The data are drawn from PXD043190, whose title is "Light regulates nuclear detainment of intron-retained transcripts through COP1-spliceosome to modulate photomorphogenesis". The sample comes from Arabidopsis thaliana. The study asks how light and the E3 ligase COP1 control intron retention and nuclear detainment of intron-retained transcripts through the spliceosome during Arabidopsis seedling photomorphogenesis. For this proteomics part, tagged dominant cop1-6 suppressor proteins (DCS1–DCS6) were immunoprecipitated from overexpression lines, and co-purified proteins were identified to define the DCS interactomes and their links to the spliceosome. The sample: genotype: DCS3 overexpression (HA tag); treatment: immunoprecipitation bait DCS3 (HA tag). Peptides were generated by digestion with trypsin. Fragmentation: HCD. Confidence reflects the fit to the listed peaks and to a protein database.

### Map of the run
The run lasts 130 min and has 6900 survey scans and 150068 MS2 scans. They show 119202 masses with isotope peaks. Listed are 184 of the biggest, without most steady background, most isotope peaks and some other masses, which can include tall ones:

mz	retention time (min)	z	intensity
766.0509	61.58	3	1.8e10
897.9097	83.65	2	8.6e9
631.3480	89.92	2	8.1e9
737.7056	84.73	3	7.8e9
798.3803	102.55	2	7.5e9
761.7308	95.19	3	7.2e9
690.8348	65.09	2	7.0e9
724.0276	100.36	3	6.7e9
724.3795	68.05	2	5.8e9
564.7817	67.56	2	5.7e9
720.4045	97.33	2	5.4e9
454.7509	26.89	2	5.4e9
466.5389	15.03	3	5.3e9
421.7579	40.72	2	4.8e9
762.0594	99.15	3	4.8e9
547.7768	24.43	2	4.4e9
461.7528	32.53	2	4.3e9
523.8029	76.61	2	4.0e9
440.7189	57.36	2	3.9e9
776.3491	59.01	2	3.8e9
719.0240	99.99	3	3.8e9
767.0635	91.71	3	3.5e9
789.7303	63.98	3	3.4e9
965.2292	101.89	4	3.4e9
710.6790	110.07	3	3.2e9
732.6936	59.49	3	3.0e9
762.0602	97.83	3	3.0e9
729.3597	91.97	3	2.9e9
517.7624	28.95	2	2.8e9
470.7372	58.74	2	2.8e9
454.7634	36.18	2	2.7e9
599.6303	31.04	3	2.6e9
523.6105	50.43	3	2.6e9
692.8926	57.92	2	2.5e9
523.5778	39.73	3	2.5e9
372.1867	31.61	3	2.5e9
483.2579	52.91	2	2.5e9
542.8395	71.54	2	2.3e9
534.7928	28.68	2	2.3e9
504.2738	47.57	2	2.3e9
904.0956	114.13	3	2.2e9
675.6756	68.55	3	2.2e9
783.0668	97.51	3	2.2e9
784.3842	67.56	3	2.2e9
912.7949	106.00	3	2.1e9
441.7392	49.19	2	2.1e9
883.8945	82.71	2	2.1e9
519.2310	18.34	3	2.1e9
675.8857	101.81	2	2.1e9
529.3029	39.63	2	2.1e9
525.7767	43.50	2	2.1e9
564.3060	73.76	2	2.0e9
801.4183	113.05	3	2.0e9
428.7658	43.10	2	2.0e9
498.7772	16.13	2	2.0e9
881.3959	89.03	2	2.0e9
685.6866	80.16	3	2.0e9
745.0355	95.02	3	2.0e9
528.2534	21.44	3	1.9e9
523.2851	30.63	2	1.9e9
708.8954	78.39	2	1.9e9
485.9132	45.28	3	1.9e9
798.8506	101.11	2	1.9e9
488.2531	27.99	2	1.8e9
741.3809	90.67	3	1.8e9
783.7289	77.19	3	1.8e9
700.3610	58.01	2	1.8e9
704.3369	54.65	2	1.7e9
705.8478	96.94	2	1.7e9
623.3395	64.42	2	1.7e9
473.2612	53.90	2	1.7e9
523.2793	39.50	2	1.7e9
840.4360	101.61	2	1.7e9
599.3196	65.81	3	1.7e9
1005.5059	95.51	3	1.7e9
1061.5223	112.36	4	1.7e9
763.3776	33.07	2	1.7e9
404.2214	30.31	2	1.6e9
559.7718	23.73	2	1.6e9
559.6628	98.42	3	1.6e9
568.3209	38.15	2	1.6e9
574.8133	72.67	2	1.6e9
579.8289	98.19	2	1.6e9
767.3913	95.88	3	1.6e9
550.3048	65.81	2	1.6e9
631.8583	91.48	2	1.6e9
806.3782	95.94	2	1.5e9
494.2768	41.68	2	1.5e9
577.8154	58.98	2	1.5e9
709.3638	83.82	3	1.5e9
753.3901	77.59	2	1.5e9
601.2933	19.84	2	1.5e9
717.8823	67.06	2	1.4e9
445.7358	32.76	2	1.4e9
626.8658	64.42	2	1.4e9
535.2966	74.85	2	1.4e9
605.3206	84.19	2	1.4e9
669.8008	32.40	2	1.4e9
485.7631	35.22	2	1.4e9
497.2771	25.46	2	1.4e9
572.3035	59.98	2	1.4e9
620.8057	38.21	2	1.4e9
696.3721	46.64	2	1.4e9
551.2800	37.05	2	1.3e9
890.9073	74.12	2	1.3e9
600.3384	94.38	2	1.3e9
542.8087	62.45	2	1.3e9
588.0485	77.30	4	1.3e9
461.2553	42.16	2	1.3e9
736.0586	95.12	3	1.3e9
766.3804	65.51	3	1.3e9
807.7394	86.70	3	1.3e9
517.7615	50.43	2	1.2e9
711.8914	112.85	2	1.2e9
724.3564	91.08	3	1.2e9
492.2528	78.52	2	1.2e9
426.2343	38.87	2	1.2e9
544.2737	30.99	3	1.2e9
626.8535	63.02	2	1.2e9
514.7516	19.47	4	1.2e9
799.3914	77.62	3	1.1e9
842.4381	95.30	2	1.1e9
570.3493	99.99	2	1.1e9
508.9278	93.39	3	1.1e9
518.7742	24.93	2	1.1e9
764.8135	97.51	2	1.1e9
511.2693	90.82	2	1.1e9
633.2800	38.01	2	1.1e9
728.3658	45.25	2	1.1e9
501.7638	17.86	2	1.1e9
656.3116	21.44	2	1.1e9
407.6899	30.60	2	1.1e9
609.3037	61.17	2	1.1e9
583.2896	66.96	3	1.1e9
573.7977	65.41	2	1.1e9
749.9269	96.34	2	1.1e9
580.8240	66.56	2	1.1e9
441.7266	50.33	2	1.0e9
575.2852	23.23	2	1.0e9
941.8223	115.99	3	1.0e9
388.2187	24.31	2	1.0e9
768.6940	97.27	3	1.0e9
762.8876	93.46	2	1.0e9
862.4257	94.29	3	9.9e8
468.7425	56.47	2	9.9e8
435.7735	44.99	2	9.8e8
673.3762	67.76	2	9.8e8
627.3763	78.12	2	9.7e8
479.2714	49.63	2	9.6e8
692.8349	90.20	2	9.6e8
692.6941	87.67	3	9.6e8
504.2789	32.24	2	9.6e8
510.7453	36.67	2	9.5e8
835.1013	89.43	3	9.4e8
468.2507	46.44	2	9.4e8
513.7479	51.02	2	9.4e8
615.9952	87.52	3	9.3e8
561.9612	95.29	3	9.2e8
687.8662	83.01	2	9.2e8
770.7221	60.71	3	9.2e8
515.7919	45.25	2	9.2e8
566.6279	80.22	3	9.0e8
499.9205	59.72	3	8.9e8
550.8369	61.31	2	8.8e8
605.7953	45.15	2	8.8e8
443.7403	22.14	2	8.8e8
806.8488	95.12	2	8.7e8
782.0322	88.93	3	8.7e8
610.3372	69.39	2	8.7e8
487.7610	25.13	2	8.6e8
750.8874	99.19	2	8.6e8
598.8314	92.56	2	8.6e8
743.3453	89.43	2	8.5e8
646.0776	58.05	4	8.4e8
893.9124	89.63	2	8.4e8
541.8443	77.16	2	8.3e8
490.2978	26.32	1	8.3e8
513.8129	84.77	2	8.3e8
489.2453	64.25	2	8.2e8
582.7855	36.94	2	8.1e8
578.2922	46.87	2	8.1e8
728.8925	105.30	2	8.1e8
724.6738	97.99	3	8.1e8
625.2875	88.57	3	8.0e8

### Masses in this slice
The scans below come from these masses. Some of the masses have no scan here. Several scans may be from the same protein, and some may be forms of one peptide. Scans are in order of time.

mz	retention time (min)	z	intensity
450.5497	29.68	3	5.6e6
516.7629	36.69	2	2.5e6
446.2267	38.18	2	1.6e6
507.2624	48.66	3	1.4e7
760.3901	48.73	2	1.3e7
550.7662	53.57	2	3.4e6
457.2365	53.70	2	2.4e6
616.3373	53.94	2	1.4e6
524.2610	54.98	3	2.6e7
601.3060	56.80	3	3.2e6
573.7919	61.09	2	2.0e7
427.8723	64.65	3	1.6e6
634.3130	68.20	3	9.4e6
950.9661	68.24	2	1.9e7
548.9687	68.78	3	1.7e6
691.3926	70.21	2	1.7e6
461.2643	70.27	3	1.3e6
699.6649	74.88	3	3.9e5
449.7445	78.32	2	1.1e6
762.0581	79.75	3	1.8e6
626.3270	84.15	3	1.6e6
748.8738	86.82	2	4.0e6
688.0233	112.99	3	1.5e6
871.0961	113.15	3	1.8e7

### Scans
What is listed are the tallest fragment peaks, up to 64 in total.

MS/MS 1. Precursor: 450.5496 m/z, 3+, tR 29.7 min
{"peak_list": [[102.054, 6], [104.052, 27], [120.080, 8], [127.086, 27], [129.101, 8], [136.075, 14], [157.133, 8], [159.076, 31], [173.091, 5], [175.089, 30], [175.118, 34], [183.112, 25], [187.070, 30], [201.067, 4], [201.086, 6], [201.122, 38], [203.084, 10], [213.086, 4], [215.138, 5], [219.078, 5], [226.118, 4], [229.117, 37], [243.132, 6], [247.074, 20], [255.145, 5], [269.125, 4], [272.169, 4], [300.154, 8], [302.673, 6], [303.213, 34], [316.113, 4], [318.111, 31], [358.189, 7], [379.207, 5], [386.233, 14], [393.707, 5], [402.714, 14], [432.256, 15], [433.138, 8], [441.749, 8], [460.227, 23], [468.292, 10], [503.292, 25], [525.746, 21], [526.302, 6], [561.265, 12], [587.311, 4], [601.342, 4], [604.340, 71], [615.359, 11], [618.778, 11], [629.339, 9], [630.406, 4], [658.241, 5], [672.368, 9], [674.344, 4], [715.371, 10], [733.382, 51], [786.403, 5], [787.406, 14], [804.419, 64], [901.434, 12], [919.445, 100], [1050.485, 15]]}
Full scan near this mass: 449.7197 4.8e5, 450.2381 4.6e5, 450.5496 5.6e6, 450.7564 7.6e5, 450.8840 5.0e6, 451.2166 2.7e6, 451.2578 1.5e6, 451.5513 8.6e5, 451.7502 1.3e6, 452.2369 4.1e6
Peptide call: LDAMDAETAEKR
ID confidence: secure
Next best: none close
Protein: ABC transporter F family member 1 (ABCF1, Q9FJH6)
Peak assignments: 102.054 -> Imm-E, 104.052 -> Imm-M, 159.076 -> int DA-CO, 173.091 -> int TA, 175.089 -> int AM-CO, 175.118 -> y1, 187.070 -> int DA, 201.086 -> int AE, 201.122 -> a2, 203.084 -> int AM, 219.078 -> int MD-CO, 229.117 -> b2, 247.074 -> int MD, 300.154 -> b3, 302.673 -> y5^2, 303.213 -> y2, 316.113 -> int DAE, 318.111 -> int DAM, 358.189 -> y6-H2O^2, 393.707 -> y7-H2O^2, 402.714 -> y7^2, 432.256 -> y3, 433.138 -> int DAMD, 460.227 -> y8^2, 503.292 -> y4, 525.746 -> y9^2, 561.265 -> y10^2, 587.311 -> y5-NH3, 604.340 -> y5, 618.778 -> y11^2, 715.371 -> y6-H2O, 733.382 -> y6, 786.403 -> y7-H2O, 804.419 -> y7, 901.434 -> y8-H2O, 919.445 -> y8, 1050.485 -> y9

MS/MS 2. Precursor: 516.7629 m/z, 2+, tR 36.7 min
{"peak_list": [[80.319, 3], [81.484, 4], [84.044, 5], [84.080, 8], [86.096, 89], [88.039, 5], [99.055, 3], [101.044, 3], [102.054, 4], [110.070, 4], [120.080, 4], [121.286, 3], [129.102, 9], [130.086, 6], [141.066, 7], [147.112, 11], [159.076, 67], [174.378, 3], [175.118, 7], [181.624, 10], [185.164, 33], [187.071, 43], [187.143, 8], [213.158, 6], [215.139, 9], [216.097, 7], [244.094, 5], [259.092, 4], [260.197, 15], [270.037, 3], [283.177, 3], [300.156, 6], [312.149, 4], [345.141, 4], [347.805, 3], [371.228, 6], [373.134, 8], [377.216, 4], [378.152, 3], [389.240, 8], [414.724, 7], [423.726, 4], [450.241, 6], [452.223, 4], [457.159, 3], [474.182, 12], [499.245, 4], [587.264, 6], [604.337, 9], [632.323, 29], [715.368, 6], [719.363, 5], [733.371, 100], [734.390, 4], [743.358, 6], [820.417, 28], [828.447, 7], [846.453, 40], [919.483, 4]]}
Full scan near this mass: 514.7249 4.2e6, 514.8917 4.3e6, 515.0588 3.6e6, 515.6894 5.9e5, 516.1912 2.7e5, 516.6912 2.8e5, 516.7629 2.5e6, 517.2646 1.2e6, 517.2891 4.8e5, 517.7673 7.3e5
Peptide call: DALTNEELK
ID confidence: secure
Next best: none close
Protein: Probable peroxygenase 4 (PXG4, Q9CAB7)
Peak assignments: 84.044 -> Imm-E-H2O, 84.080 -> Imm-K-NH3, 86.096 -> Imm-L/I, 88.039 -> a1, 102.054 -> Imm-E, 129.102 -> y1-H2O, 130.086 -> y1-NH3, 147.112 -> y1, 159.076 -> a2, 187.071 -> b2, 187.143 -> int LT-CO, 215.139 -> int LT, 216.097 -> int TN, 244.094 -> int NE, 259.092 -> int EE, 260.197 -> y2, 300.156 -> b3, 345.141 -> int TNE, 371.228 -> y3-H2O, 373.134 -> int NEE, 389.240 -> y3, 414.724 -> y7-H2O^2, 423.726 -> y7^2, 450.241 -> y8-H2O^2, 474.182 -> int TNEE, 632.323 -> y5, 715.368 -> y6-H2O, 733.371 -> y6, 828.447 -> y7-H2O, 846.453 -> y7

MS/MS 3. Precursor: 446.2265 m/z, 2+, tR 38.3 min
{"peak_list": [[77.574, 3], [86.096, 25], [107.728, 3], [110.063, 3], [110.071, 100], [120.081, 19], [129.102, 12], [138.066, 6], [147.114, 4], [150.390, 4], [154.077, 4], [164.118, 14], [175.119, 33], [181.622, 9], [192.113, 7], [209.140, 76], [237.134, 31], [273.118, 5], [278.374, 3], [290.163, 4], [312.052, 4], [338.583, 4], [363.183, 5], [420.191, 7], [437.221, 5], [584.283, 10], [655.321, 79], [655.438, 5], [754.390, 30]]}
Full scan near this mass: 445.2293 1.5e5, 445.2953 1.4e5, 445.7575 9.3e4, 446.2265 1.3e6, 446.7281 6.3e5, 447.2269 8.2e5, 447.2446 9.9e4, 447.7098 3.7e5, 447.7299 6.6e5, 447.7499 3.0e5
Peptide call: HVAFFDR
ID confidence: secure
Next best: none close
Protein: Probable peroxygenase 4 (PXG4, Q9CAB7) (or a close relative)
Peak assignments: 110.071 -> Imm-H, 120.081 -> Imm-F, 175.119 -> y1, 209.140 -> a2, 237.134 -> b2, 273.118 -> y2-NH3, 290.163 -> b3-H2O, 420.191 -> y3-NH3, 584.283 -> y4, 655.321 -> y5, 754.390 -> y6

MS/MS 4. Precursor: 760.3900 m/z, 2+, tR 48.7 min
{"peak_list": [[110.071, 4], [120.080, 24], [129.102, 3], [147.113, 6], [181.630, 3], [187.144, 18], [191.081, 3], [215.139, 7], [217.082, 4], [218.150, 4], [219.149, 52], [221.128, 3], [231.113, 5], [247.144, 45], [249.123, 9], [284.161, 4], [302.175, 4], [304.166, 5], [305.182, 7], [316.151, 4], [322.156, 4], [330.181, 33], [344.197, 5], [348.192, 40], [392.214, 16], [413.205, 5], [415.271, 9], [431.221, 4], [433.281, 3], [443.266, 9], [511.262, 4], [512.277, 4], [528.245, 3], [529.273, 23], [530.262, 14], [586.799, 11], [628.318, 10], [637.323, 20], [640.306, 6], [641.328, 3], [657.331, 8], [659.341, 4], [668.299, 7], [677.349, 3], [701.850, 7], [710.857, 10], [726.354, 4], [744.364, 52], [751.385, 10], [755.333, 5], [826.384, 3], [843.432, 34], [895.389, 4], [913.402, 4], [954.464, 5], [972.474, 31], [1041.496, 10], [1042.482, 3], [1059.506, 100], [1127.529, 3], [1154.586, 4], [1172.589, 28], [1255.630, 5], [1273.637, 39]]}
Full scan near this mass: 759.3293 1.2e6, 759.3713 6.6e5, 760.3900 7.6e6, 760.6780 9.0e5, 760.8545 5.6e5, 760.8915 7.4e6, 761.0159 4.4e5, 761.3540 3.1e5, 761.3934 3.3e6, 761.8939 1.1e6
Peptide call: VFTLSEVSQHSSAK
ID confidence: secure
Next best: none close
Protein: Cytochrome B5 isoform D (CYTB5-D, Q9ZWT2)
Peak assignments: 110.071 -> Imm-H, 120.080 -> Imm-F, 129.102 -> y1-H2O, 147.113 -> y1, 187.144 -> int TL-CO, 215.139 -> int TL, 217.082 -> int SE, 218.150 -> y2, 219.149 -> a2, 221.128 -> int FT-CO, 231.113 -> int FT-H2O, 247.144 -> b2, 249.123 -> int FT, 305.182 -> y3, 316.151 -> int SEV, 330.181 -> b3-H2O, 348.192 -> b3, 392.214 -> y4, 443.266 -> b4-H2O, 511.262 -> y5-H2O, 529.273 -> y5, 530.262 -> y10^2, 586.799 -> y11^2, 628.318 -> y12-H2O^2, 637.323 -> y12^2, 640.306 -> y6-NH3, 657.331 -> y6, 659.341 -> b6-H2O, 677.349 -> b6, 701.850 -> y13-H2O^2, 710.857 -> y13^2, 726.354 -> y7-H2O, 744.364 -> y7, 751.385 -> p-H2O^2, 843.432 -> y8, 954.464 -> y9-H2O, 972.474 -> y9, 1041.496 -> y10-H2O, 1042.482 -> y10-NH3, 1059.506 -> y10, 1154.586 -> y11-H2O, 1172.589 -> y11, 1255.630 -> y12-H2O, 1273.637 -> y12

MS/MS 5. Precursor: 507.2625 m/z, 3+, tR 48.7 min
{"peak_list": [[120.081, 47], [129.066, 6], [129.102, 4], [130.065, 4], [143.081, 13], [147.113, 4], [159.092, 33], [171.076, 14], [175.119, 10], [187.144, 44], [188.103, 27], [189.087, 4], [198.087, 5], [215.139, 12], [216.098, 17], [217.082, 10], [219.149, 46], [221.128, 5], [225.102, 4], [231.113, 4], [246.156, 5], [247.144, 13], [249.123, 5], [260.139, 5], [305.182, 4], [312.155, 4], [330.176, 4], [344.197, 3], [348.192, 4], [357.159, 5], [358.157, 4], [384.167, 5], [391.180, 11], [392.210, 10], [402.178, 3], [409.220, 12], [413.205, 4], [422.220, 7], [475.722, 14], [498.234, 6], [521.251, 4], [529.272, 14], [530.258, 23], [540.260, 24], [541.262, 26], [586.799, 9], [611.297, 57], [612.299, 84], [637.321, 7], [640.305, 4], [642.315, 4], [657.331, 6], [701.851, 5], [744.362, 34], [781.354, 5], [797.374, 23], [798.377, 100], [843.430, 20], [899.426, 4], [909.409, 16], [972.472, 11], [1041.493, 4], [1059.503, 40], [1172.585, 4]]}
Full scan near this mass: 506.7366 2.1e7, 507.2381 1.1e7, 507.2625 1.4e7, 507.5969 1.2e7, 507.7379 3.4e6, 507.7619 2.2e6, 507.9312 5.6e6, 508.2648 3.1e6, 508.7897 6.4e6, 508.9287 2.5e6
Same neutral mass as scan 4, in a different charge state and at about the same time. The peaks in common include scan 4's y7, y8, y9, y10, y10^2, y11, y11^2 and y12^2.
Peptide call: VFTLSEVSQHSSAK
ID confidence: secure
Next best: none close
Protein: Cytochrome B5 isoform D (CYTB5-D, Q9ZWT2)
Peak assignments: 120.081 -> Imm-F, 129.102 -> y1-H2O, 147.113 -> y1, 219.149 -> a2, 247.144 -> b2, 305.182 -> y3, 348.192 -> b3, 392.210 -> y4, 422.220 -> y8^2, 521.251 -> y10-H2O^2, 529.272 -> y5, 530.258 -> y10^2, 586.799 -> y11^2, 637.321 -> y12^2, 640.305 -> y6-NH3, 657.331 -> y6, 701.851 -> y13-H2O^2, 744.362 -> y7, 843.430 -> y8, 972.472 -> y9, 1041.493 -> y10-H2O, 1059.503 -> y10, 1172.585 -> y11

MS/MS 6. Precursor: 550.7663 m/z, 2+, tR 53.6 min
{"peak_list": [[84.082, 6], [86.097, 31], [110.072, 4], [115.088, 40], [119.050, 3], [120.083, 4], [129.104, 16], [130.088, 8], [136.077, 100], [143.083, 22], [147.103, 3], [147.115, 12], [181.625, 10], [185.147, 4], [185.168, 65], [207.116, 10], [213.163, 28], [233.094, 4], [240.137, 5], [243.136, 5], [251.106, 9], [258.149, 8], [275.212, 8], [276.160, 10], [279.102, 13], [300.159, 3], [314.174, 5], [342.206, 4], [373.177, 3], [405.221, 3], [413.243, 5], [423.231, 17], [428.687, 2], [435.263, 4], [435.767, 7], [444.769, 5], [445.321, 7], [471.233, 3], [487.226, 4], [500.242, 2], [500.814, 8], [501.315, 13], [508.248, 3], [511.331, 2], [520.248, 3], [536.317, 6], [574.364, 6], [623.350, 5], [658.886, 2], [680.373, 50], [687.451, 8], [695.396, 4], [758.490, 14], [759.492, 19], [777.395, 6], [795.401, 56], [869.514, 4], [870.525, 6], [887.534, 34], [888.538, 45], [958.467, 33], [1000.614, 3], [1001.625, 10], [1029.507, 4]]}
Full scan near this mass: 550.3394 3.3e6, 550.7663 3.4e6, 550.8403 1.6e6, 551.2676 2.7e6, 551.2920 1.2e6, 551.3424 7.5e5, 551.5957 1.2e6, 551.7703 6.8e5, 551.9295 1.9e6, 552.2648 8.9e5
Peptide call: AAYDGSLFEK
ID confidence: secure
Next best: none close
Protein: Probable peroxygenase 4 (PXG4, Q9CAB7)
Peak assignments: 84.082 -> Imm-K-NH3, 86.097 -> Imm-L/I, 115.088 -> a2, 120.083 -> Imm-F, 129.104 -> y1-H2O, 130.088 -> y1-NH3, 136.077 -> Imm-Y, 143.083 -> b2, 147.115 -> y1, 251.106 -> int YD-CO, 258.149 -> y2-H2O, 276.160 -> y2, 279.102 -> int YD, 373.177 -> int DGSL, 405.221 -> y3-H2O, 423.231 -> y3, 536.317 -> y4, 623.350 -> y5, 680.373 -> y6, 777.395 -> y7-H2O, 795.401 -> y7, 958.467 -> y8, 1029.507 -> y9
Likely co-fragmented peptide: VLEALEGLKK, 2+, precursor 550.34. Ions: 213.163 -> b2, 275.212 -> y2, 342.206 -> b3, 413.243 -> b4, 445.321 -> y4, 574.364 -> y5, 687.451 -> y6, 758.490 -> y7, 887.534 -> y8, 1000.614 -> y9

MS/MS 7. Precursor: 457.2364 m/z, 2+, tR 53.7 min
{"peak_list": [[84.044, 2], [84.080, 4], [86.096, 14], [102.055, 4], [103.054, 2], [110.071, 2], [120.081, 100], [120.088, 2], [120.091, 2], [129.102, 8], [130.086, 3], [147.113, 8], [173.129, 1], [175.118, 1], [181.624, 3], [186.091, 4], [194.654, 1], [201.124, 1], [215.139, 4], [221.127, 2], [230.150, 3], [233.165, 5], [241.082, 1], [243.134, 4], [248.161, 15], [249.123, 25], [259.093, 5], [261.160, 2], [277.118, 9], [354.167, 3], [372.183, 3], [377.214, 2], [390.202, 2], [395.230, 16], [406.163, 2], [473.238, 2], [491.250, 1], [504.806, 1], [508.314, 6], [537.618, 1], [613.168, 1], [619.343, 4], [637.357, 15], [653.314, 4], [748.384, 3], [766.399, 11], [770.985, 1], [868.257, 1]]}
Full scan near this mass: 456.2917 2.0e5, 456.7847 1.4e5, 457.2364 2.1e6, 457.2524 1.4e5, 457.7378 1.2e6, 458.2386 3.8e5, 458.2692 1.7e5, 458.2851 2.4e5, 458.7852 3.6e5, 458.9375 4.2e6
Peptide call: FEEIFTK
ID confidence: secure
Next best: none close
Protein: Probable peroxygenase 4 (PXG4, Q9CAB7)
Peak assignments: 84.044 -> Imm-E-H2O, 84.080 -> Imm-K-NH3, 86.096 -> Imm-L/I, 102.055 -> Imm-E, 120.081 -> Imm-F, 129.102 -> y1-H2O, 130.086 -> y1-NH3, 147.113 -> y1, 215.139 -> int EI-CO, 230.150 -> y2-H2O, 233.165 -> int IF-CO, 241.082 -> int EE-H2O, 243.134 -> int EI, 248.161 -> y2, 249.123 -> a2, 259.093 -> int EE, 261.160 -> int IF, 277.118 -> b2, 390.202 -> int EIF, 395.230 -> y3, 406.163 -> b3, 491.250 -> int EIFT, 508.314 -> y4, 619.343 -> y5-H2O, 637.357 -> y5, 748.384 -> y6-H2O, 766.399 -> y6

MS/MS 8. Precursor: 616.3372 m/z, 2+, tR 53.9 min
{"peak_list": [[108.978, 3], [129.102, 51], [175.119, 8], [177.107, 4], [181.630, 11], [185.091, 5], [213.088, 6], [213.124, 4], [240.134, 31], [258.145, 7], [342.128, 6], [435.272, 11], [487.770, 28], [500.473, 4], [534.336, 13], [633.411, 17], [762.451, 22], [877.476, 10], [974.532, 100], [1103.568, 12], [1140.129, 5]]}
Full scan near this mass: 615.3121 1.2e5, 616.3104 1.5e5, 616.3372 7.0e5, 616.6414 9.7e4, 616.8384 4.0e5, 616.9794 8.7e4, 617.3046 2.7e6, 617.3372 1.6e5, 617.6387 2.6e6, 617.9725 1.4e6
Peptide call: KEPDEVVIFR
ID confidence: secure
Next best: none close
Protein: AMP deaminase (AMPD, O80452)
Peak assignments: 175.119 -> y1, 185.091 -> int PD-CO, 213.088 -> int PD, 240.134 -> b2-H2O, 258.145 -> b2, 342.128 -> int EPD, 435.272 -> y3, 487.770 -> y8^2, 534.336 -> y4, 633.411 -> y5, 762.451 -> y6, 877.476 -> y7, 974.532 -> y8, 1103.568 -> y9

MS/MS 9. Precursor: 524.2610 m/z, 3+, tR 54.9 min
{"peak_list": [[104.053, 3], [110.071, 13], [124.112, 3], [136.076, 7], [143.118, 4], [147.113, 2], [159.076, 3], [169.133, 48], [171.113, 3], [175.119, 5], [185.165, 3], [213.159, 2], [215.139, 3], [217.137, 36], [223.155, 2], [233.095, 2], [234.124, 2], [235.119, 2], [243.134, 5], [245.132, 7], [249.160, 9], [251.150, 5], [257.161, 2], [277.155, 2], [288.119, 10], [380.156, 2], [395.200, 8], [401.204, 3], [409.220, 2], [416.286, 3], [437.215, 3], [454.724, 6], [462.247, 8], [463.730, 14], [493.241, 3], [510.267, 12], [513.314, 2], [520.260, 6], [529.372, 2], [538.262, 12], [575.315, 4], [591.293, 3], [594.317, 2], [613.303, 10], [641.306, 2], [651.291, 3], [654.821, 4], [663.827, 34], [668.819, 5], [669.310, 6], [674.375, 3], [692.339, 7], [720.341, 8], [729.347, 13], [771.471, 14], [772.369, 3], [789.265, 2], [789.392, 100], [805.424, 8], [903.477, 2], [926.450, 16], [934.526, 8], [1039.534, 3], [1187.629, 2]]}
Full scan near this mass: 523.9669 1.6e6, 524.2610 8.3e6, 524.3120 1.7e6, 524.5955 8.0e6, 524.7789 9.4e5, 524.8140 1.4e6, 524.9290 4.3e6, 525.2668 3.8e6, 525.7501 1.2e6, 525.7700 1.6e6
Peptide call: LMTGELHPTEGMVR
ID confidence: secure
Next best: none close
Protein: ABC transporter F family member 1 (ABCF1, Q9FJH6)
Peak assignments: 104.053 -> Imm-M, 110.071 -> Imm-H, 159.076 -> int TG, 175.119 -> y1, 215.139 -> int EL-CO, 217.137 -> a2, 223.155 -> int LH-CO, 233.095 -> int MT, 235.119 -> int HP, 243.134 -> int EL, 245.132 -> b2, 251.150 -> int LH, 257.161 -> y2-NH3, 288.119 -> int TGE, 395.200 -> y7^2, 401.204 -> int TGEL, 437.215 -> int GELH, 454.724 -> y8-H2O^2, 462.247 -> y4, 463.730 -> y8^2, 591.293 -> y5, 613.303 -> y11^2, 654.821 -> y12-H2O^2, 663.827 -> y12^2, 692.339 -> y6, 720.341 -> y13-H2O^2, 729.347 -> y13^2, 772.369 -> y7-NH3, 789.392 -> y7, 926.450 -> y8, 1039.534 -> y9

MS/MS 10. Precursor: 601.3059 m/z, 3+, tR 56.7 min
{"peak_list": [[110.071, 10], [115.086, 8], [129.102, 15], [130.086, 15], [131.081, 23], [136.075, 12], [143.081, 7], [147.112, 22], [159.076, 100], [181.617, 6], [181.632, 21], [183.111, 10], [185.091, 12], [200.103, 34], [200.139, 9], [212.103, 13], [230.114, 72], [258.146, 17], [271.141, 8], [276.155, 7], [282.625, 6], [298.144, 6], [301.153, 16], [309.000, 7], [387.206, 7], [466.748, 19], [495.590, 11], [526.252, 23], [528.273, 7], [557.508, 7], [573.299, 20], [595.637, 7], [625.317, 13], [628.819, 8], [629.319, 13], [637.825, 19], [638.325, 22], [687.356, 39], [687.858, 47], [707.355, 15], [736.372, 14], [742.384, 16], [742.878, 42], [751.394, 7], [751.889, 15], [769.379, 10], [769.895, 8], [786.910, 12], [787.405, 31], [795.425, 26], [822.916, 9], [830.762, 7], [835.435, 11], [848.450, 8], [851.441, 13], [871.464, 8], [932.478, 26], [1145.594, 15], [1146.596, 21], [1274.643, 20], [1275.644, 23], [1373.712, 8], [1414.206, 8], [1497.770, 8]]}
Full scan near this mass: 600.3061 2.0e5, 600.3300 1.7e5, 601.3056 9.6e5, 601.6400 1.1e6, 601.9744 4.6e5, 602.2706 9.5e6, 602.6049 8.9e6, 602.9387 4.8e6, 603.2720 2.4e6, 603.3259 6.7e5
Peptide call: TGAAQVEGGVHGLVSYEK
ID confidence: secure
Next best: none close
Protein: Inosine-5'-monophosphate dehydrogenase 1 (IMPDH, P47996)
Peak assignments: 110.071 -> Imm-H, 115.086 -> int AA-CO, 129.102 -> y1-H2O, 130.086 -> y1-NH3, 131.081 -> a2, 136.075 -> Imm-Y, 143.081 -> int AA, 147.112 -> y1, 159.076 -> b2, 200.103 -> int AQ, 212.103 -> b3-H2O, 230.114 -> b3, 258.146 -> y2-H2O, 271.141 -> int AAQ, 276.155 -> y2, 301.153 -> b4, 466.748 -> y8^2, 526.252 -> y4, 528.273 -> b6, 573.299 -> y11^2, 595.637 -> p-NH3^3, 625.317 -> y5, 628.819 -> y12-H2O^2, 629.319 -> y12-NH3^2, 637.825 -> y12^2, 638.325 -> y12^2 isotope, 687.356 -> y13^2, 687.858 -> y13^2 isotope, 742.384 -> y14-H2O^2, 742.878 -> y14-NH3^2, 751.394 -> y14^2, 786.910 -> y15^2, 795.425 -> y7, 932.478 -> y8, 1145.594 -> y11, 1146.596 -> y11 isotope, 1274.643 -> y12, 1275.644 -> y12 isotope, 1373.712 -> y13

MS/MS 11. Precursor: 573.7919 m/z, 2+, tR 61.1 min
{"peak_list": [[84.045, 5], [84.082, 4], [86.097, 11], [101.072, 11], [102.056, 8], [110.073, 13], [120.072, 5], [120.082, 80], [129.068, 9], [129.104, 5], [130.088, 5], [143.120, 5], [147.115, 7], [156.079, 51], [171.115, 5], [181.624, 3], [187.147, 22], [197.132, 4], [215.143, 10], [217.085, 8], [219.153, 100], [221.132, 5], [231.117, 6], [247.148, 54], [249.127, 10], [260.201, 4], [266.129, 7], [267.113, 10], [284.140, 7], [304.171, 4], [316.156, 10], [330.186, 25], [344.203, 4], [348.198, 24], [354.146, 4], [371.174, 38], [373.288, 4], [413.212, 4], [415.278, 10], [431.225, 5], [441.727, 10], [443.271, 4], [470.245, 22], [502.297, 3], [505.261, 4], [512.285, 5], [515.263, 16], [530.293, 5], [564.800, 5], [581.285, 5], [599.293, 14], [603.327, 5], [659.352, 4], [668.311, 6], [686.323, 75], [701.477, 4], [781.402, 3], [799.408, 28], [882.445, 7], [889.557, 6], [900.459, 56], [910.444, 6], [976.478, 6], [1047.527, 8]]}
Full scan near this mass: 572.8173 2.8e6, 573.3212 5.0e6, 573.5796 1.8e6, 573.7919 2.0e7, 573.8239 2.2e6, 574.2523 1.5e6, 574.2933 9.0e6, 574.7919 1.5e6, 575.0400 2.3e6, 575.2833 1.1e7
Relative to scan 4, the neutral mass is about 373.20 Da lighter. Shared peaks include scan 4's b2 and b3. Moved by the same mass: that scan's y5 to 156.079 (y1 here), y6 to 284.140 (y2 here), y7 to 371.174 (y3 here), y8 to 470.245 (y4 here), y10 to 686.323 (y6 here).
Peptide call: VFTLSEVSQH
ID confidence: secure
Next best: none close
Protein: Cytochrome B5 isoform D (CYTB5-D, Q9ZWT2)
Peak assignments: 84.045 -> Imm-E-H2O, 86.097 -> Imm-L/I, 101.072 -> Imm-Q, 102.056 -> Imm-E, 110.073 -> Imm-H, 120.082 -> Imm-F, 156.079 -> y1, 187.147 -> int TL-CO, 197.132 -> int TL-H2O, 215.143 -> int TL, 217.085 -> int SE, 219.153 -> a2, 221.132 -> int FT-CO, 231.117 -> int FT-H2O, 247.148 -> b2, 249.127 -> int FT, 266.129 -> y2-H2O, 267.113 -> y2-NH3, 284.140 -> y2, 316.156 -> int SEV, 330.186 -> b3-H2O, 348.198 -> b3, 354.146 -> y3-NH3, 371.174 -> y3, 441.727 -> y8-H2O^2, 443.271 -> b4-H2O, 470.245 -> y4, 515.263 -> y9-H2O^2, 564.800 -> p-H2O^2, 599.293 -> y5, 659.352 -> b6-H2O, 668.311 -> y6-H2O, 686.323 -> y6, 781.402 -> y7-H2O, 799.408 -> y7, 882.445 -> y8-H2O, 900.459 -> y8, 1047.527 -> y9

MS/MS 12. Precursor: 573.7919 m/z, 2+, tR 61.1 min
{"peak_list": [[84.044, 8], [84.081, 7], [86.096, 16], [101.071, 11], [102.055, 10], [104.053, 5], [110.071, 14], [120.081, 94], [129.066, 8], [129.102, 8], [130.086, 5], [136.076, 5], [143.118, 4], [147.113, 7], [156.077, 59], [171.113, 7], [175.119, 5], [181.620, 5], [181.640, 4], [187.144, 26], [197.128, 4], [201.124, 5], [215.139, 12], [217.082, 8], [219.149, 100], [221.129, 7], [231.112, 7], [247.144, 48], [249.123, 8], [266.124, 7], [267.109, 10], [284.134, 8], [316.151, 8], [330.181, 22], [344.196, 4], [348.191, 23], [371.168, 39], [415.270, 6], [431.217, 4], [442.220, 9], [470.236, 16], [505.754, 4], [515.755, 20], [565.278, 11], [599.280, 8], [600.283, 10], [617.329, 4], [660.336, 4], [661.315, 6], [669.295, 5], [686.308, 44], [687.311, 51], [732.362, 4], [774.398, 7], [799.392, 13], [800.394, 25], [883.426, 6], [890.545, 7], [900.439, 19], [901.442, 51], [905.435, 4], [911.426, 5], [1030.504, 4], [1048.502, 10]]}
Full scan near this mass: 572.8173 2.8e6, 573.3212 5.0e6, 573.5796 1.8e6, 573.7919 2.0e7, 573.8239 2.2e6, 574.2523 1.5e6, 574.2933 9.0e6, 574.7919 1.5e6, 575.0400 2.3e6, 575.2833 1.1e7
The same precursor as scan 11 and at about the same time. Recurring here: that scan's y1, y2, y3, y4, y5, y6, y7 and y8.
Peptide call: VFTLSEVSQH
ID confidence: secure
Next best: none close
Protein: Cytochrome B5 isoform D (CYTB5-D, Q9ZWT2)
Peak assignments: 84.044 -> Imm-E-H2O, 86.096 -> Imm-L/I, 101.071 -> Imm-Q, 102.055 -> Imm-E, 110.071 -> Imm-H, 120.081 -> Imm-F, 156.077 -> y1, 187.144 -> int TL-CO, 197.128 -> int TL-H2O, 201.124 -> int LS, 215.139 -> int TL, 217.082 -> int SE, 219.149 -> a2, 221.129 -> int FT-CO, 231.112 -> int FT-H2O, 247.144 -> b2, 249.123 -> int FT, 266.124 -> y2-H2O, 267.109 -> y2-NH3, 284.134 -> y2, 316.151 -> int SEV, 330.181 -> b3-H2O, 348.191 -> b3, 371.168 -> y3, 470.236 -> y4, 565.278 -> p-NH3^2, 599.280 -> y5, 686.308 -> y6, 799.392 -> y7, 883.426 -> y8-NH3, 900.439 -> y8

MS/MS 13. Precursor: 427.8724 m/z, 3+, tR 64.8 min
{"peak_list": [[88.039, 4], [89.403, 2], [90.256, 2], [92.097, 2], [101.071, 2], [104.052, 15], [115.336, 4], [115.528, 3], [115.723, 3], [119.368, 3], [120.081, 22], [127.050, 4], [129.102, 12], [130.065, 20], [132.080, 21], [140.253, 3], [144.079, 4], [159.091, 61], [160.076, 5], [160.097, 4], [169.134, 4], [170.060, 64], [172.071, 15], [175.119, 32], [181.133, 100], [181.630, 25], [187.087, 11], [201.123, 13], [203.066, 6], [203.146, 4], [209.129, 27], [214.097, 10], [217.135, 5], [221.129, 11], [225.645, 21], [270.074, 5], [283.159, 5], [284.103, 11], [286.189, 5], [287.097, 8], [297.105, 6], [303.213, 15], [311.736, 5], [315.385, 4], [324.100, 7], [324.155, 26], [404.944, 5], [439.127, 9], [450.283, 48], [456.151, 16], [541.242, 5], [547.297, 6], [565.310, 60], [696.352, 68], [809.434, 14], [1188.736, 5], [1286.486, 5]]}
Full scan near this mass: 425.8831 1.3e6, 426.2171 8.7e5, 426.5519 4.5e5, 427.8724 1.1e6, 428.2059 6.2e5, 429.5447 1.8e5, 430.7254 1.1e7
Peptide call: WNGDIMDFKR
ID confidence: secure
Next best: none close
Protein: ABC transporter F family member 1 (ABCF1, Q9FJH6)
Peak assignments: 88.039 -> Imm-D, 104.052 -> Imm-M, 120.081 -> Imm-F, 144.079 -> int NG-CO, 159.091 -> Imm-W, 172.071 -> int NG, 175.119 -> y1, 225.645 -> y3^2, 283.159 -> y4^2, 284.103 -> b2-NH3, 286.189 -> y2-NH3, 287.097 -> int NGD, 303.213 -> y2, 450.283 -> y3, 456.151 -> b4-NH3, 547.297 -> y4-H2O, 565.310 -> y4, 696.352 -> y5, 809.434 -> y6

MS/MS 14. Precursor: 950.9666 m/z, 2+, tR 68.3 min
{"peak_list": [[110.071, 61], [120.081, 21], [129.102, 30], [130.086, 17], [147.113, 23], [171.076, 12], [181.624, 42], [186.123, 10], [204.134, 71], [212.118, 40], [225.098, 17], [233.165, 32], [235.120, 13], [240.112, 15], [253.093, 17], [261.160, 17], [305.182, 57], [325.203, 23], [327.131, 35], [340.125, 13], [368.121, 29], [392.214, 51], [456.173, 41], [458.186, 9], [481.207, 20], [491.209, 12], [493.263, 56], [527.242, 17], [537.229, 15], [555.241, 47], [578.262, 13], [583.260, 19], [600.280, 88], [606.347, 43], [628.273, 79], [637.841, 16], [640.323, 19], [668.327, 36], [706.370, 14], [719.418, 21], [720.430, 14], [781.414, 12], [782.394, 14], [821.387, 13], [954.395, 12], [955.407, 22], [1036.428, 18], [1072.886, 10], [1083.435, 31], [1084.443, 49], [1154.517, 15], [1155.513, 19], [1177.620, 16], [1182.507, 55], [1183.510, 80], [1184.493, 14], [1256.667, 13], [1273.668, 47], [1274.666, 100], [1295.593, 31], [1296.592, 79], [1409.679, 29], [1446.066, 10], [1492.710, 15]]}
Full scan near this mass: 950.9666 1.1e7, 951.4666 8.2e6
Peptide call: FLDDHPGGDEVILTSTGK
ID confidence: secure
Next best: none close
Protein: Cytochrome B5 isoform D (CYTB5-D, Q9ZWT2)
Peak assignments: 110.071 -> Imm-H, 120.081 -> Imm-F, 129.102 -> y1-H2O, 130.086 -> y1-NH3, 147.113 -> y1, 186.123 -> y2-H2O, 204.134 -> y2, 233.165 -> a2, 261.160 -> b2, 305.182 -> y3, 327.131 -> int PGGD, 368.121 -> int DDH, 392.214 -> y4, 456.173 -> int PGGDE, 481.207 -> int LDDH, 491.209 -> b4, 493.263 -> y5, 555.241 -> int PGGDEV, 600.280 -> a5, 606.347 -> y6, 628.273 -> b5, 954.395 -> b9, 1083.435 -> b10, 1154.517 -> a11, 1155.513 -> a11 isotope, 1182.507 -> b11, 1183.510 -> b11 isotope, 1273.668 -> y13, 1295.593 -> b12

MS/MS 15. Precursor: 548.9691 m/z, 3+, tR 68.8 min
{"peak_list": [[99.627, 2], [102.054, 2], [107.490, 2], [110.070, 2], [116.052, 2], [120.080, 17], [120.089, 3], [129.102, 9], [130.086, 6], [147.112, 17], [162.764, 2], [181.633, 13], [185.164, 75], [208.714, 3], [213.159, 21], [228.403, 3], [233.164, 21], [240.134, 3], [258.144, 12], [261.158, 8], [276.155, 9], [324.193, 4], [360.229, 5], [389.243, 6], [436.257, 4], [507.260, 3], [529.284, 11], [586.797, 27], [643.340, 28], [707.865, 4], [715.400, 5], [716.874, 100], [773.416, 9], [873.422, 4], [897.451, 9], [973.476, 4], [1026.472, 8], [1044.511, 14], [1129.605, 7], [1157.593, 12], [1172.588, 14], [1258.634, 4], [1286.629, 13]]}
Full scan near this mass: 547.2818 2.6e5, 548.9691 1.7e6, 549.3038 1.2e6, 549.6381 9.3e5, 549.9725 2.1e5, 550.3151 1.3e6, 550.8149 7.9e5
Peptide call: VIFIDADRPSAALEK
ID confidence: secure
Next best: none close
Protein: Vesicle-associated protein 4-1 (PVA41, Q1ECE0)
Peak assignments: 102.054 -> Imm-E, 120.080 -> Imm-F, 129.102 -> y1-H2O, 130.086 -> y1-NH3, 147.112 -> y1, 185.164 -> a2, 213.159 -> b2, 233.164 -> int IF-CO, 258.144 -> y2-H2O, 261.158 -> int IF, 276.155 -> y2, 360.229 -> b3, 389.243 -> y3, 436.257 -> y8^2, 529.284 -> y10^2, 586.797 -> y11^2, 643.340 -> y12^2, 707.865 -> y13-H2O^2, 715.400 -> y7, 716.874 -> y13^2, 773.416 -> y14^2, 1172.588 -> y11

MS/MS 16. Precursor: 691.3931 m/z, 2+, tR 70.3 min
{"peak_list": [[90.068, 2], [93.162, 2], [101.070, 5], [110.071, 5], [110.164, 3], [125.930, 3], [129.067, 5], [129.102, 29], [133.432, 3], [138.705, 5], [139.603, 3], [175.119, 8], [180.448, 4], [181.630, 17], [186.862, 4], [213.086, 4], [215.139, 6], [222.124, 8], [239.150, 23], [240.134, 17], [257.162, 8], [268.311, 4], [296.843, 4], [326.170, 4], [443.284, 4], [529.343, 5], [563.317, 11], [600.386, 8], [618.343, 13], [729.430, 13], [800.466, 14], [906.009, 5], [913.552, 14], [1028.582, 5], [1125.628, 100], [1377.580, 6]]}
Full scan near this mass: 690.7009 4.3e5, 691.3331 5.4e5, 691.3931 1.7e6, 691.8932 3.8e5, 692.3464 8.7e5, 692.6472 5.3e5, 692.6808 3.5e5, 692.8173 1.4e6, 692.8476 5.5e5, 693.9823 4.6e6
Peptide call: KQPDLAEAVAAIR
ID confidence: secure
Next best: none close
Protein: Translation initiation factor eIF2B subunit alpha (At1g72340, A0A1P8AVS2)
Peak assignments: 101.070 -> Imm-Q, 175.119 -> y1, 213.086 -> int PD, 239.150 -> b2-H2O, 240.134 -> b2-NH3, 257.162 -> b2, 326.170 -> int PDL, 529.343 -> y5, 563.317 -> y11^2, 600.386 -> y6, 618.343 -> y12-H2O^2, 729.430 -> y7, 800.466 -> y8, 913.552 -> y9, 1028.582 -> y10, 1125.628 -> y11

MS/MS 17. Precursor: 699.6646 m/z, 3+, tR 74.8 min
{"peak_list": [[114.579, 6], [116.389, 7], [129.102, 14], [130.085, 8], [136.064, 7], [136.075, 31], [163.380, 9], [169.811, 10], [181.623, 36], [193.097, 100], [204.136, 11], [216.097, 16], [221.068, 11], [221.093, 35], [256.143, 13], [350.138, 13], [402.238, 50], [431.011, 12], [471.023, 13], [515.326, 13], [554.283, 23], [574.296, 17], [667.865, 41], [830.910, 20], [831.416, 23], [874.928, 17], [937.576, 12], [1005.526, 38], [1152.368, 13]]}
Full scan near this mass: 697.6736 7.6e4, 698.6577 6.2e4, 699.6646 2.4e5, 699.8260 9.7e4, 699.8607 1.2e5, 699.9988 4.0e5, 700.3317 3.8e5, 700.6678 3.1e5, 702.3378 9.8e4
Peptide call: GYESPWDEKPYETLPTGK
ID confidence: probable
Next best: none close
Protein: non-specific serine/threonine protein kinase (AT9943_LOCUS5353, A0A7G2E5H7)
Peak assignments: 129.102 -> y1-H2O, 130.085 -> y1-NH3, 136.075 -> Imm-Y, 193.097 -> a2, 204.136 -> y2, 221.093 -> b2, 350.138 -> b3, 402.238 -> y4, 515.326 -> y5, 830.910 -> y14^2, 831.416 -> y14^2 isotope, 1005.526 -> y9

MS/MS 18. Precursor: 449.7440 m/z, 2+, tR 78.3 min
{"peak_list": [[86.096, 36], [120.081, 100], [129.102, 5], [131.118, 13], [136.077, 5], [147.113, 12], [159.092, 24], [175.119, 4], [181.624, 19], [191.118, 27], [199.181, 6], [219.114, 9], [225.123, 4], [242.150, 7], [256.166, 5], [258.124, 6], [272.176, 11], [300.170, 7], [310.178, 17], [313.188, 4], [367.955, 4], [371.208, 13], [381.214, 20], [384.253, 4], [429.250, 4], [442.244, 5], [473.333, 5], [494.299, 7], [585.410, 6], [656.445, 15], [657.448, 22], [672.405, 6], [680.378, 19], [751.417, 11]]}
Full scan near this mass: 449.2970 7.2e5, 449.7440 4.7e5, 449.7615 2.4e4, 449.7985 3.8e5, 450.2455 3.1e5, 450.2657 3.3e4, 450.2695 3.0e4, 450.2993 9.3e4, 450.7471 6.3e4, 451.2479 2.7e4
Peptide call: FAWLAYK
ID confidence: secure
Next best: none close
Protein: ABC transporter F family member 1 (ABCF1, Q9FJH6)
Peak assignments: 86.096 -> Imm-L/I, 120.081 -> Imm-F, 129.102 -> y1-H2O, 136.077 -> Imm-Y, 147.113 -> y1, 159.092 -> Imm-W, 191.118 -> a2, 219.114 -> b2, 258.124 -> int AW, 272.176 -> int WL-CO, 300.170 -> int WL, 310.178 -> y2, 371.208 -> int AWL, 381.214 -> y3, 442.244 -> int AWLA, 494.299 -> y4, 680.378 -> y5, 751.417 -> y6

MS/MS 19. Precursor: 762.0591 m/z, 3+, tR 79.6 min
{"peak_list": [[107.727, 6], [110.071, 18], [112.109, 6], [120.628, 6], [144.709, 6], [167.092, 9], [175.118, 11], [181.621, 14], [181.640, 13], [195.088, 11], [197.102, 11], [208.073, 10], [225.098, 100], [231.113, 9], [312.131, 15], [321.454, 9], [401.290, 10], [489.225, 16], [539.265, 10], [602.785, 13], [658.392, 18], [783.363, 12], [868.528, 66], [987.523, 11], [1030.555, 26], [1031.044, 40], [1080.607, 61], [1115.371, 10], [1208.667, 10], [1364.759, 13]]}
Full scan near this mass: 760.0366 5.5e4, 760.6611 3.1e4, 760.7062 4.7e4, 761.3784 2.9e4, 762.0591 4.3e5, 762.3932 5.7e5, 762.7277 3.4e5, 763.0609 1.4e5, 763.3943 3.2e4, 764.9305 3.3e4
Peptide call: SHSVSGDLHGVQPDPIAADILR
ID confidence: secure
Next best: none close
Protein: AMP deaminase (AMPD, O80452)
Peak assignments: 110.071 -> Imm-H, 167.092 -> int HG-CO, 175.118 -> y1, 195.088 -> int HG, 197.102 -> a2, 225.098 -> b2, 312.131 -> b3, 401.290 -> y3, 489.225 -> b10^2, 602.785 -> b12^2, 658.392 -> y6, 783.363 -> b8, 868.528 -> y8, 1030.555 -> y20^2, 1080.607 -> y10, 1208.667 -> y11, 1364.759 -> y13

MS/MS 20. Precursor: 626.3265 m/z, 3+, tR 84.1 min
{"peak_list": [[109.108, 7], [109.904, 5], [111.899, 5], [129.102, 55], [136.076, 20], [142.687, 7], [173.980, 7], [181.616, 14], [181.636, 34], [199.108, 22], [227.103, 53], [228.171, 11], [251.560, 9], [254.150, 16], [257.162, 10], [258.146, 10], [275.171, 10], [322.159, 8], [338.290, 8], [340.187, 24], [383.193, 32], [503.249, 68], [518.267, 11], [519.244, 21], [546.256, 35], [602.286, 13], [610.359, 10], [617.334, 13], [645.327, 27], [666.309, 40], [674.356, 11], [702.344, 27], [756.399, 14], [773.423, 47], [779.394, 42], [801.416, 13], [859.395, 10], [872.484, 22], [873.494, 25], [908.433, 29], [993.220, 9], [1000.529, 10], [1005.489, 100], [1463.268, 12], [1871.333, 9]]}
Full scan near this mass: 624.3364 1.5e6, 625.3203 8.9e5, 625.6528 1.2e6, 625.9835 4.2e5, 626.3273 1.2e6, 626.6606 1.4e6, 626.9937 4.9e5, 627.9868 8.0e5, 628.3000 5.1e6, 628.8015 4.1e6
Peptide call: VKPGVEYVPELFDEQK
ID confidence: secure
Next best: none close
Protein: Vesicle-associated protein 4-1 (PVA41, Q1ECE0)
Peak assignments: 129.102 -> y1-H2O, 136.076 -> Imm-Y, 199.108 -> int PE-CO, 227.103 -> int PE, 228.171 -> b2, 254.150 -> int PGV, 257.162 -> y2-H2O, 258.146 -> y2-NH3, 275.171 -> y2, 340.187 -> int PEL, 383.193 -> int PGVE, 503.249 -> y8^2, 519.244 -> y4, 546.256 -> int PGVEY, 602.286 -> int PELFD, 610.359 -> b6, 645.327 -> int PGVEYV, 666.309 -> y5, 756.399 -> b7-NH3, 773.423 -> b7, 779.394 -> y6, 872.484 -> b8, 873.494 -> b8 isotope, 908.433 -> y7, 1005.489 -> y8

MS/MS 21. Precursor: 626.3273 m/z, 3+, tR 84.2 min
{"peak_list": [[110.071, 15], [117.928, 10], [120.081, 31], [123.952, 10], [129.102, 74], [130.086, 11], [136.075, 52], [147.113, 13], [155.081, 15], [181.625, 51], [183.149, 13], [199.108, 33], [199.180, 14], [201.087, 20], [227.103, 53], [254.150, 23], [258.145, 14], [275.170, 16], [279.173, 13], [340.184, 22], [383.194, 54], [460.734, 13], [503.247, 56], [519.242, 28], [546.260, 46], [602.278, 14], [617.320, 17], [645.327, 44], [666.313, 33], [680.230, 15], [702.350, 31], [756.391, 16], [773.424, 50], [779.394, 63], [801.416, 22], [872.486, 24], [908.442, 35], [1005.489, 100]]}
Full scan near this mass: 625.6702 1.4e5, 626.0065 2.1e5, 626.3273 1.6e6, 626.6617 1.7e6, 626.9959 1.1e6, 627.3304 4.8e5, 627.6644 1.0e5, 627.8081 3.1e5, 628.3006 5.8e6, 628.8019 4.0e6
The same precursor as scan 20 and at about the same time. Shared peaks include that scan's b8, y2, y4, y5, y6, y7, y8 and y8^2.
Peptide call: VKPGVEYVPELFDEQK
ID confidence: secure
Next best: none close
Protein: Vesicle-associated protein 4-1 (PVA41, Q1ECE0)
Peak assignments: 120.081 -> Imm-F, 129.102 -> y1-H2O, 130.086 -> y1-NH3, 136.075 -> Imm-Y, 147.113 -> y1, 155.081 -> int PG, 199.108 -> int PE-CO, 227.103 -> int PE, 254.150 -> int PGV, 258.145 -> y2-NH3, 275.170 -> y2, 340.184 -> int PEL, 383.194 -> int PGVE, 503.247 -> y8^2, 519.242 -> y4, 546.260 -> int PGVEY, 602.278 -> int PELFD, 645.327 -> int PGVEYV, 666.313 -> y5, 756.391 -> b7-NH3, 773.424 -> b7, 779.394 -> y6, 872.486 -> b8, 908.442 -> y7, 1005.489 -> y8

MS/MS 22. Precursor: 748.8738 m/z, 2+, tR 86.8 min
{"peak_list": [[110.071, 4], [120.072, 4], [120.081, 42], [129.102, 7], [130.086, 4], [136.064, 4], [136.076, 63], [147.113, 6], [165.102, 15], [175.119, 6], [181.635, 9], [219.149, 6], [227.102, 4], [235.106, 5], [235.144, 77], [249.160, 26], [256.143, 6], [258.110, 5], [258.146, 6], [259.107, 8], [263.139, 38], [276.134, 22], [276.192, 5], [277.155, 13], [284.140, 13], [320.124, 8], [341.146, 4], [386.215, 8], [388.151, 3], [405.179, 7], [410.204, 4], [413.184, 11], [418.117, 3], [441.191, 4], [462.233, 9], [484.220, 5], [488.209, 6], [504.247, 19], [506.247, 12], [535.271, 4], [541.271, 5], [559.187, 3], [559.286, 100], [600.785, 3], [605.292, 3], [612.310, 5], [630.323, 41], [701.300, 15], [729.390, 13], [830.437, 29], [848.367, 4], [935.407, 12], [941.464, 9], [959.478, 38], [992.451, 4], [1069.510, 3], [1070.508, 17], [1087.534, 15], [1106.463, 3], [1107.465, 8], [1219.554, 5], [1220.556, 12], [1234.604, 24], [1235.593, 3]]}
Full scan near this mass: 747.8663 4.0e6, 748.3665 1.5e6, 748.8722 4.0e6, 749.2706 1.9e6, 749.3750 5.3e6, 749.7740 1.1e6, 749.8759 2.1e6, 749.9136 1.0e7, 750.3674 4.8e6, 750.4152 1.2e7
Peptide call: YVFQETVAPWEK
ID confidence: secure
Next best: none close
Protein: AMP deaminase (AMPD, O80452)
Peak assignments: 120.081 -> Imm-F, 129.102 -> y1-H2O, 130.086 -> y1-NH3, 136.076 -> Imm-Y, 147.113 -> y1, 235.144 -> a2, 256.143 -> int PW-CO, 258.110 -> int QE, 258.146 -> y2-H2O, 263.139 -> b2, 276.134 -> int FQ, 284.140 -> int PW, 405.179 -> int FQE, 410.204 -> b3, 462.233 -> y3, 484.220 -> int APWE, 504.247 -> int VFQE, 535.271 -> y9-H2O^2, 541.271 -> y4-H2O, 559.286 -> y4, 612.310 -> y5-H2O, 630.323 -> y5, 729.390 -> y6, 830.437 -> y7, 941.464 -> y8-H2O, 959.478 -> y8, 1070.508 -> y9-NH3, 1087.534 -> y9, 1234.604 -> y10

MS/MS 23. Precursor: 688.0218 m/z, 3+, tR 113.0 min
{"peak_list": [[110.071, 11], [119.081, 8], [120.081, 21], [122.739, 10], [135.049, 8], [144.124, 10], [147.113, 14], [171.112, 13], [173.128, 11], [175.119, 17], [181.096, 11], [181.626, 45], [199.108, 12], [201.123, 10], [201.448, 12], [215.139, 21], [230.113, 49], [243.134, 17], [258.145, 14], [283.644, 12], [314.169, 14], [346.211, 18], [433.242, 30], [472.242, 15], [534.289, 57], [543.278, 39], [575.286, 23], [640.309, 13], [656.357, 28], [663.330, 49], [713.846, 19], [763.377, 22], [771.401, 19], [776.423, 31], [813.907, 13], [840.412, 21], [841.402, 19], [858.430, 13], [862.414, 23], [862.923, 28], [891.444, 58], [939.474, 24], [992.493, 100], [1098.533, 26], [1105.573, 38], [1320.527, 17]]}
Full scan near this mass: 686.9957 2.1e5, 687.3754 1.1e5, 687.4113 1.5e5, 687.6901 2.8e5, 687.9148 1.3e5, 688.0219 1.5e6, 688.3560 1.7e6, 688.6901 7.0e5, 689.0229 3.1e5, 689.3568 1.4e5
Peptide call: TQLEALDSVITDLETSAQK
ID confidence: secure
Next best: none close
Protein: Pentatricopeptide repeat-containing protein At4g25270, chloroplastic (PCMP-E53, Q9SB36)
Peak assignments: 147.113 -> y1, 215.139 -> int IT, 230.113 -> b2, 243.134 -> int LE, 258.145 -> y2-NH3, 314.169 -> int LEA, 346.211 -> y3, 433.242 -> y4, 472.242 -> b4, 534.289 -> y5, 543.278 -> b5, 656.357 -> b6, 663.330 -> y6, 771.401 -> b7, 776.423 -> y7, 840.412 -> b8-H2O, 841.402 -> b8-NH3, 858.430 -> b8, 891.444 -> y8, 939.474 -> b9-H2O, 992.493 -> y9, 1105.573 -> y10

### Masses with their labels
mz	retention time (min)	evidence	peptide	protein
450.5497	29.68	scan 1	LDAMDAETAEKR	ABCF1
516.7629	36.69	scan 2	DALTNEELK	PXG4
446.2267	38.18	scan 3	HVAFFDR	PXG4 (or a close relative)
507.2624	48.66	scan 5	VFTLSEVSQHSSAK	CYTB5-D
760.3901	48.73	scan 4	VFTLSEVSQHSSAK	CYTB5-D
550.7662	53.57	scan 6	AAYDGSLFEK	PXG4
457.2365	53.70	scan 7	FEEIFTK	PXG4
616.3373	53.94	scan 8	KEPDEVVIFR	AMPD
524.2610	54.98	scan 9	LMTGELHPTEGMVR	ABCF1
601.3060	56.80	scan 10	TGAAQVEGGVHGLVSYEK	IMPDH
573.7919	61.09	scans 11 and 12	VFTLSEVSQH	CYTB5-D
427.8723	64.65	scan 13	WNGDIMDFKR	ABCF1
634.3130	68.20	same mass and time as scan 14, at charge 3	FLDDHPGGDEVILTSTGK	CYTB5-D
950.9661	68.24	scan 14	FLDDHPGGDEVILTSTGK	CYTB5-D
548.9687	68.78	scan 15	VIFIDADRPSAALEK	PVA41
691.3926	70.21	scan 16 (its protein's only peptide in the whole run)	KQPDLAEAVAAIR	Translation initiation factor eIF2B subunit alpha (A0A1P8AVS2) (rests on one peptide)
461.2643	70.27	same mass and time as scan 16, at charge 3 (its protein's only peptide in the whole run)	KQPDLAEAVAAIR	Translation initiation factor eIF2B subunit alpha (A0A1P8AVS2) (rests on one peptide)
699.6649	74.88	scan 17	GYESPWDEKPYETLPTGK	non-specific serine/threonine protein kinase (A0A7G2E5H7)
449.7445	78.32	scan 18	FAWLAYK	ABCF1
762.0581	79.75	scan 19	SHSVSGDLHGVQPDPIAADILR	AMPD
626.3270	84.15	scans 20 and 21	VKPGVEYVPELFDEQK	PVA41
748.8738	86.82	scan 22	YVFQETVAPWEK	AMPD
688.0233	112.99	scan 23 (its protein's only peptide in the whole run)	TQLEALDSVITDLETSAQK	PCMP-E53 (rests on one peptide)
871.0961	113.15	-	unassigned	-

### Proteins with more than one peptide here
- Scans 1, 9, 13 and 18: 4 peptides of ABC transporter F family member 1 (ABCF1, Q9FJH6). These scans cover residues 180-191, 425-438, 509-515 and 576-585 of its 595 residues.
- Scans 2, 3, 6 and 7: 4 peptides of Probable peroxygenase 4 (PXG4, Q9CAB7). These scans cover residues 22-28, 108-114, 121-129 and 172-181 of its 195 residues. 1 of the peptides could also come from a close relative.
- Scans 4, 5, 11, 12 and 14: 3 peptides of Cytochrome B5 isoform D (CYTB5-D, Q9ZWT2). These scans cover residues 7-20 and 36-53 of its 140 residues.
- Scans 8, 19 and 22: 3 peptides of AMP deaminase (AMPD, O80452). These scans cover residues 201-222, 261-272 and 413-422 of its 839 residues.
- Scans 15, 20 and 21: 2 peptides of Vesicle-associated protein 4-1 (PVA41, Q1ECE0). These scans cover residues 170-185 and 196-210 of its 266 residues.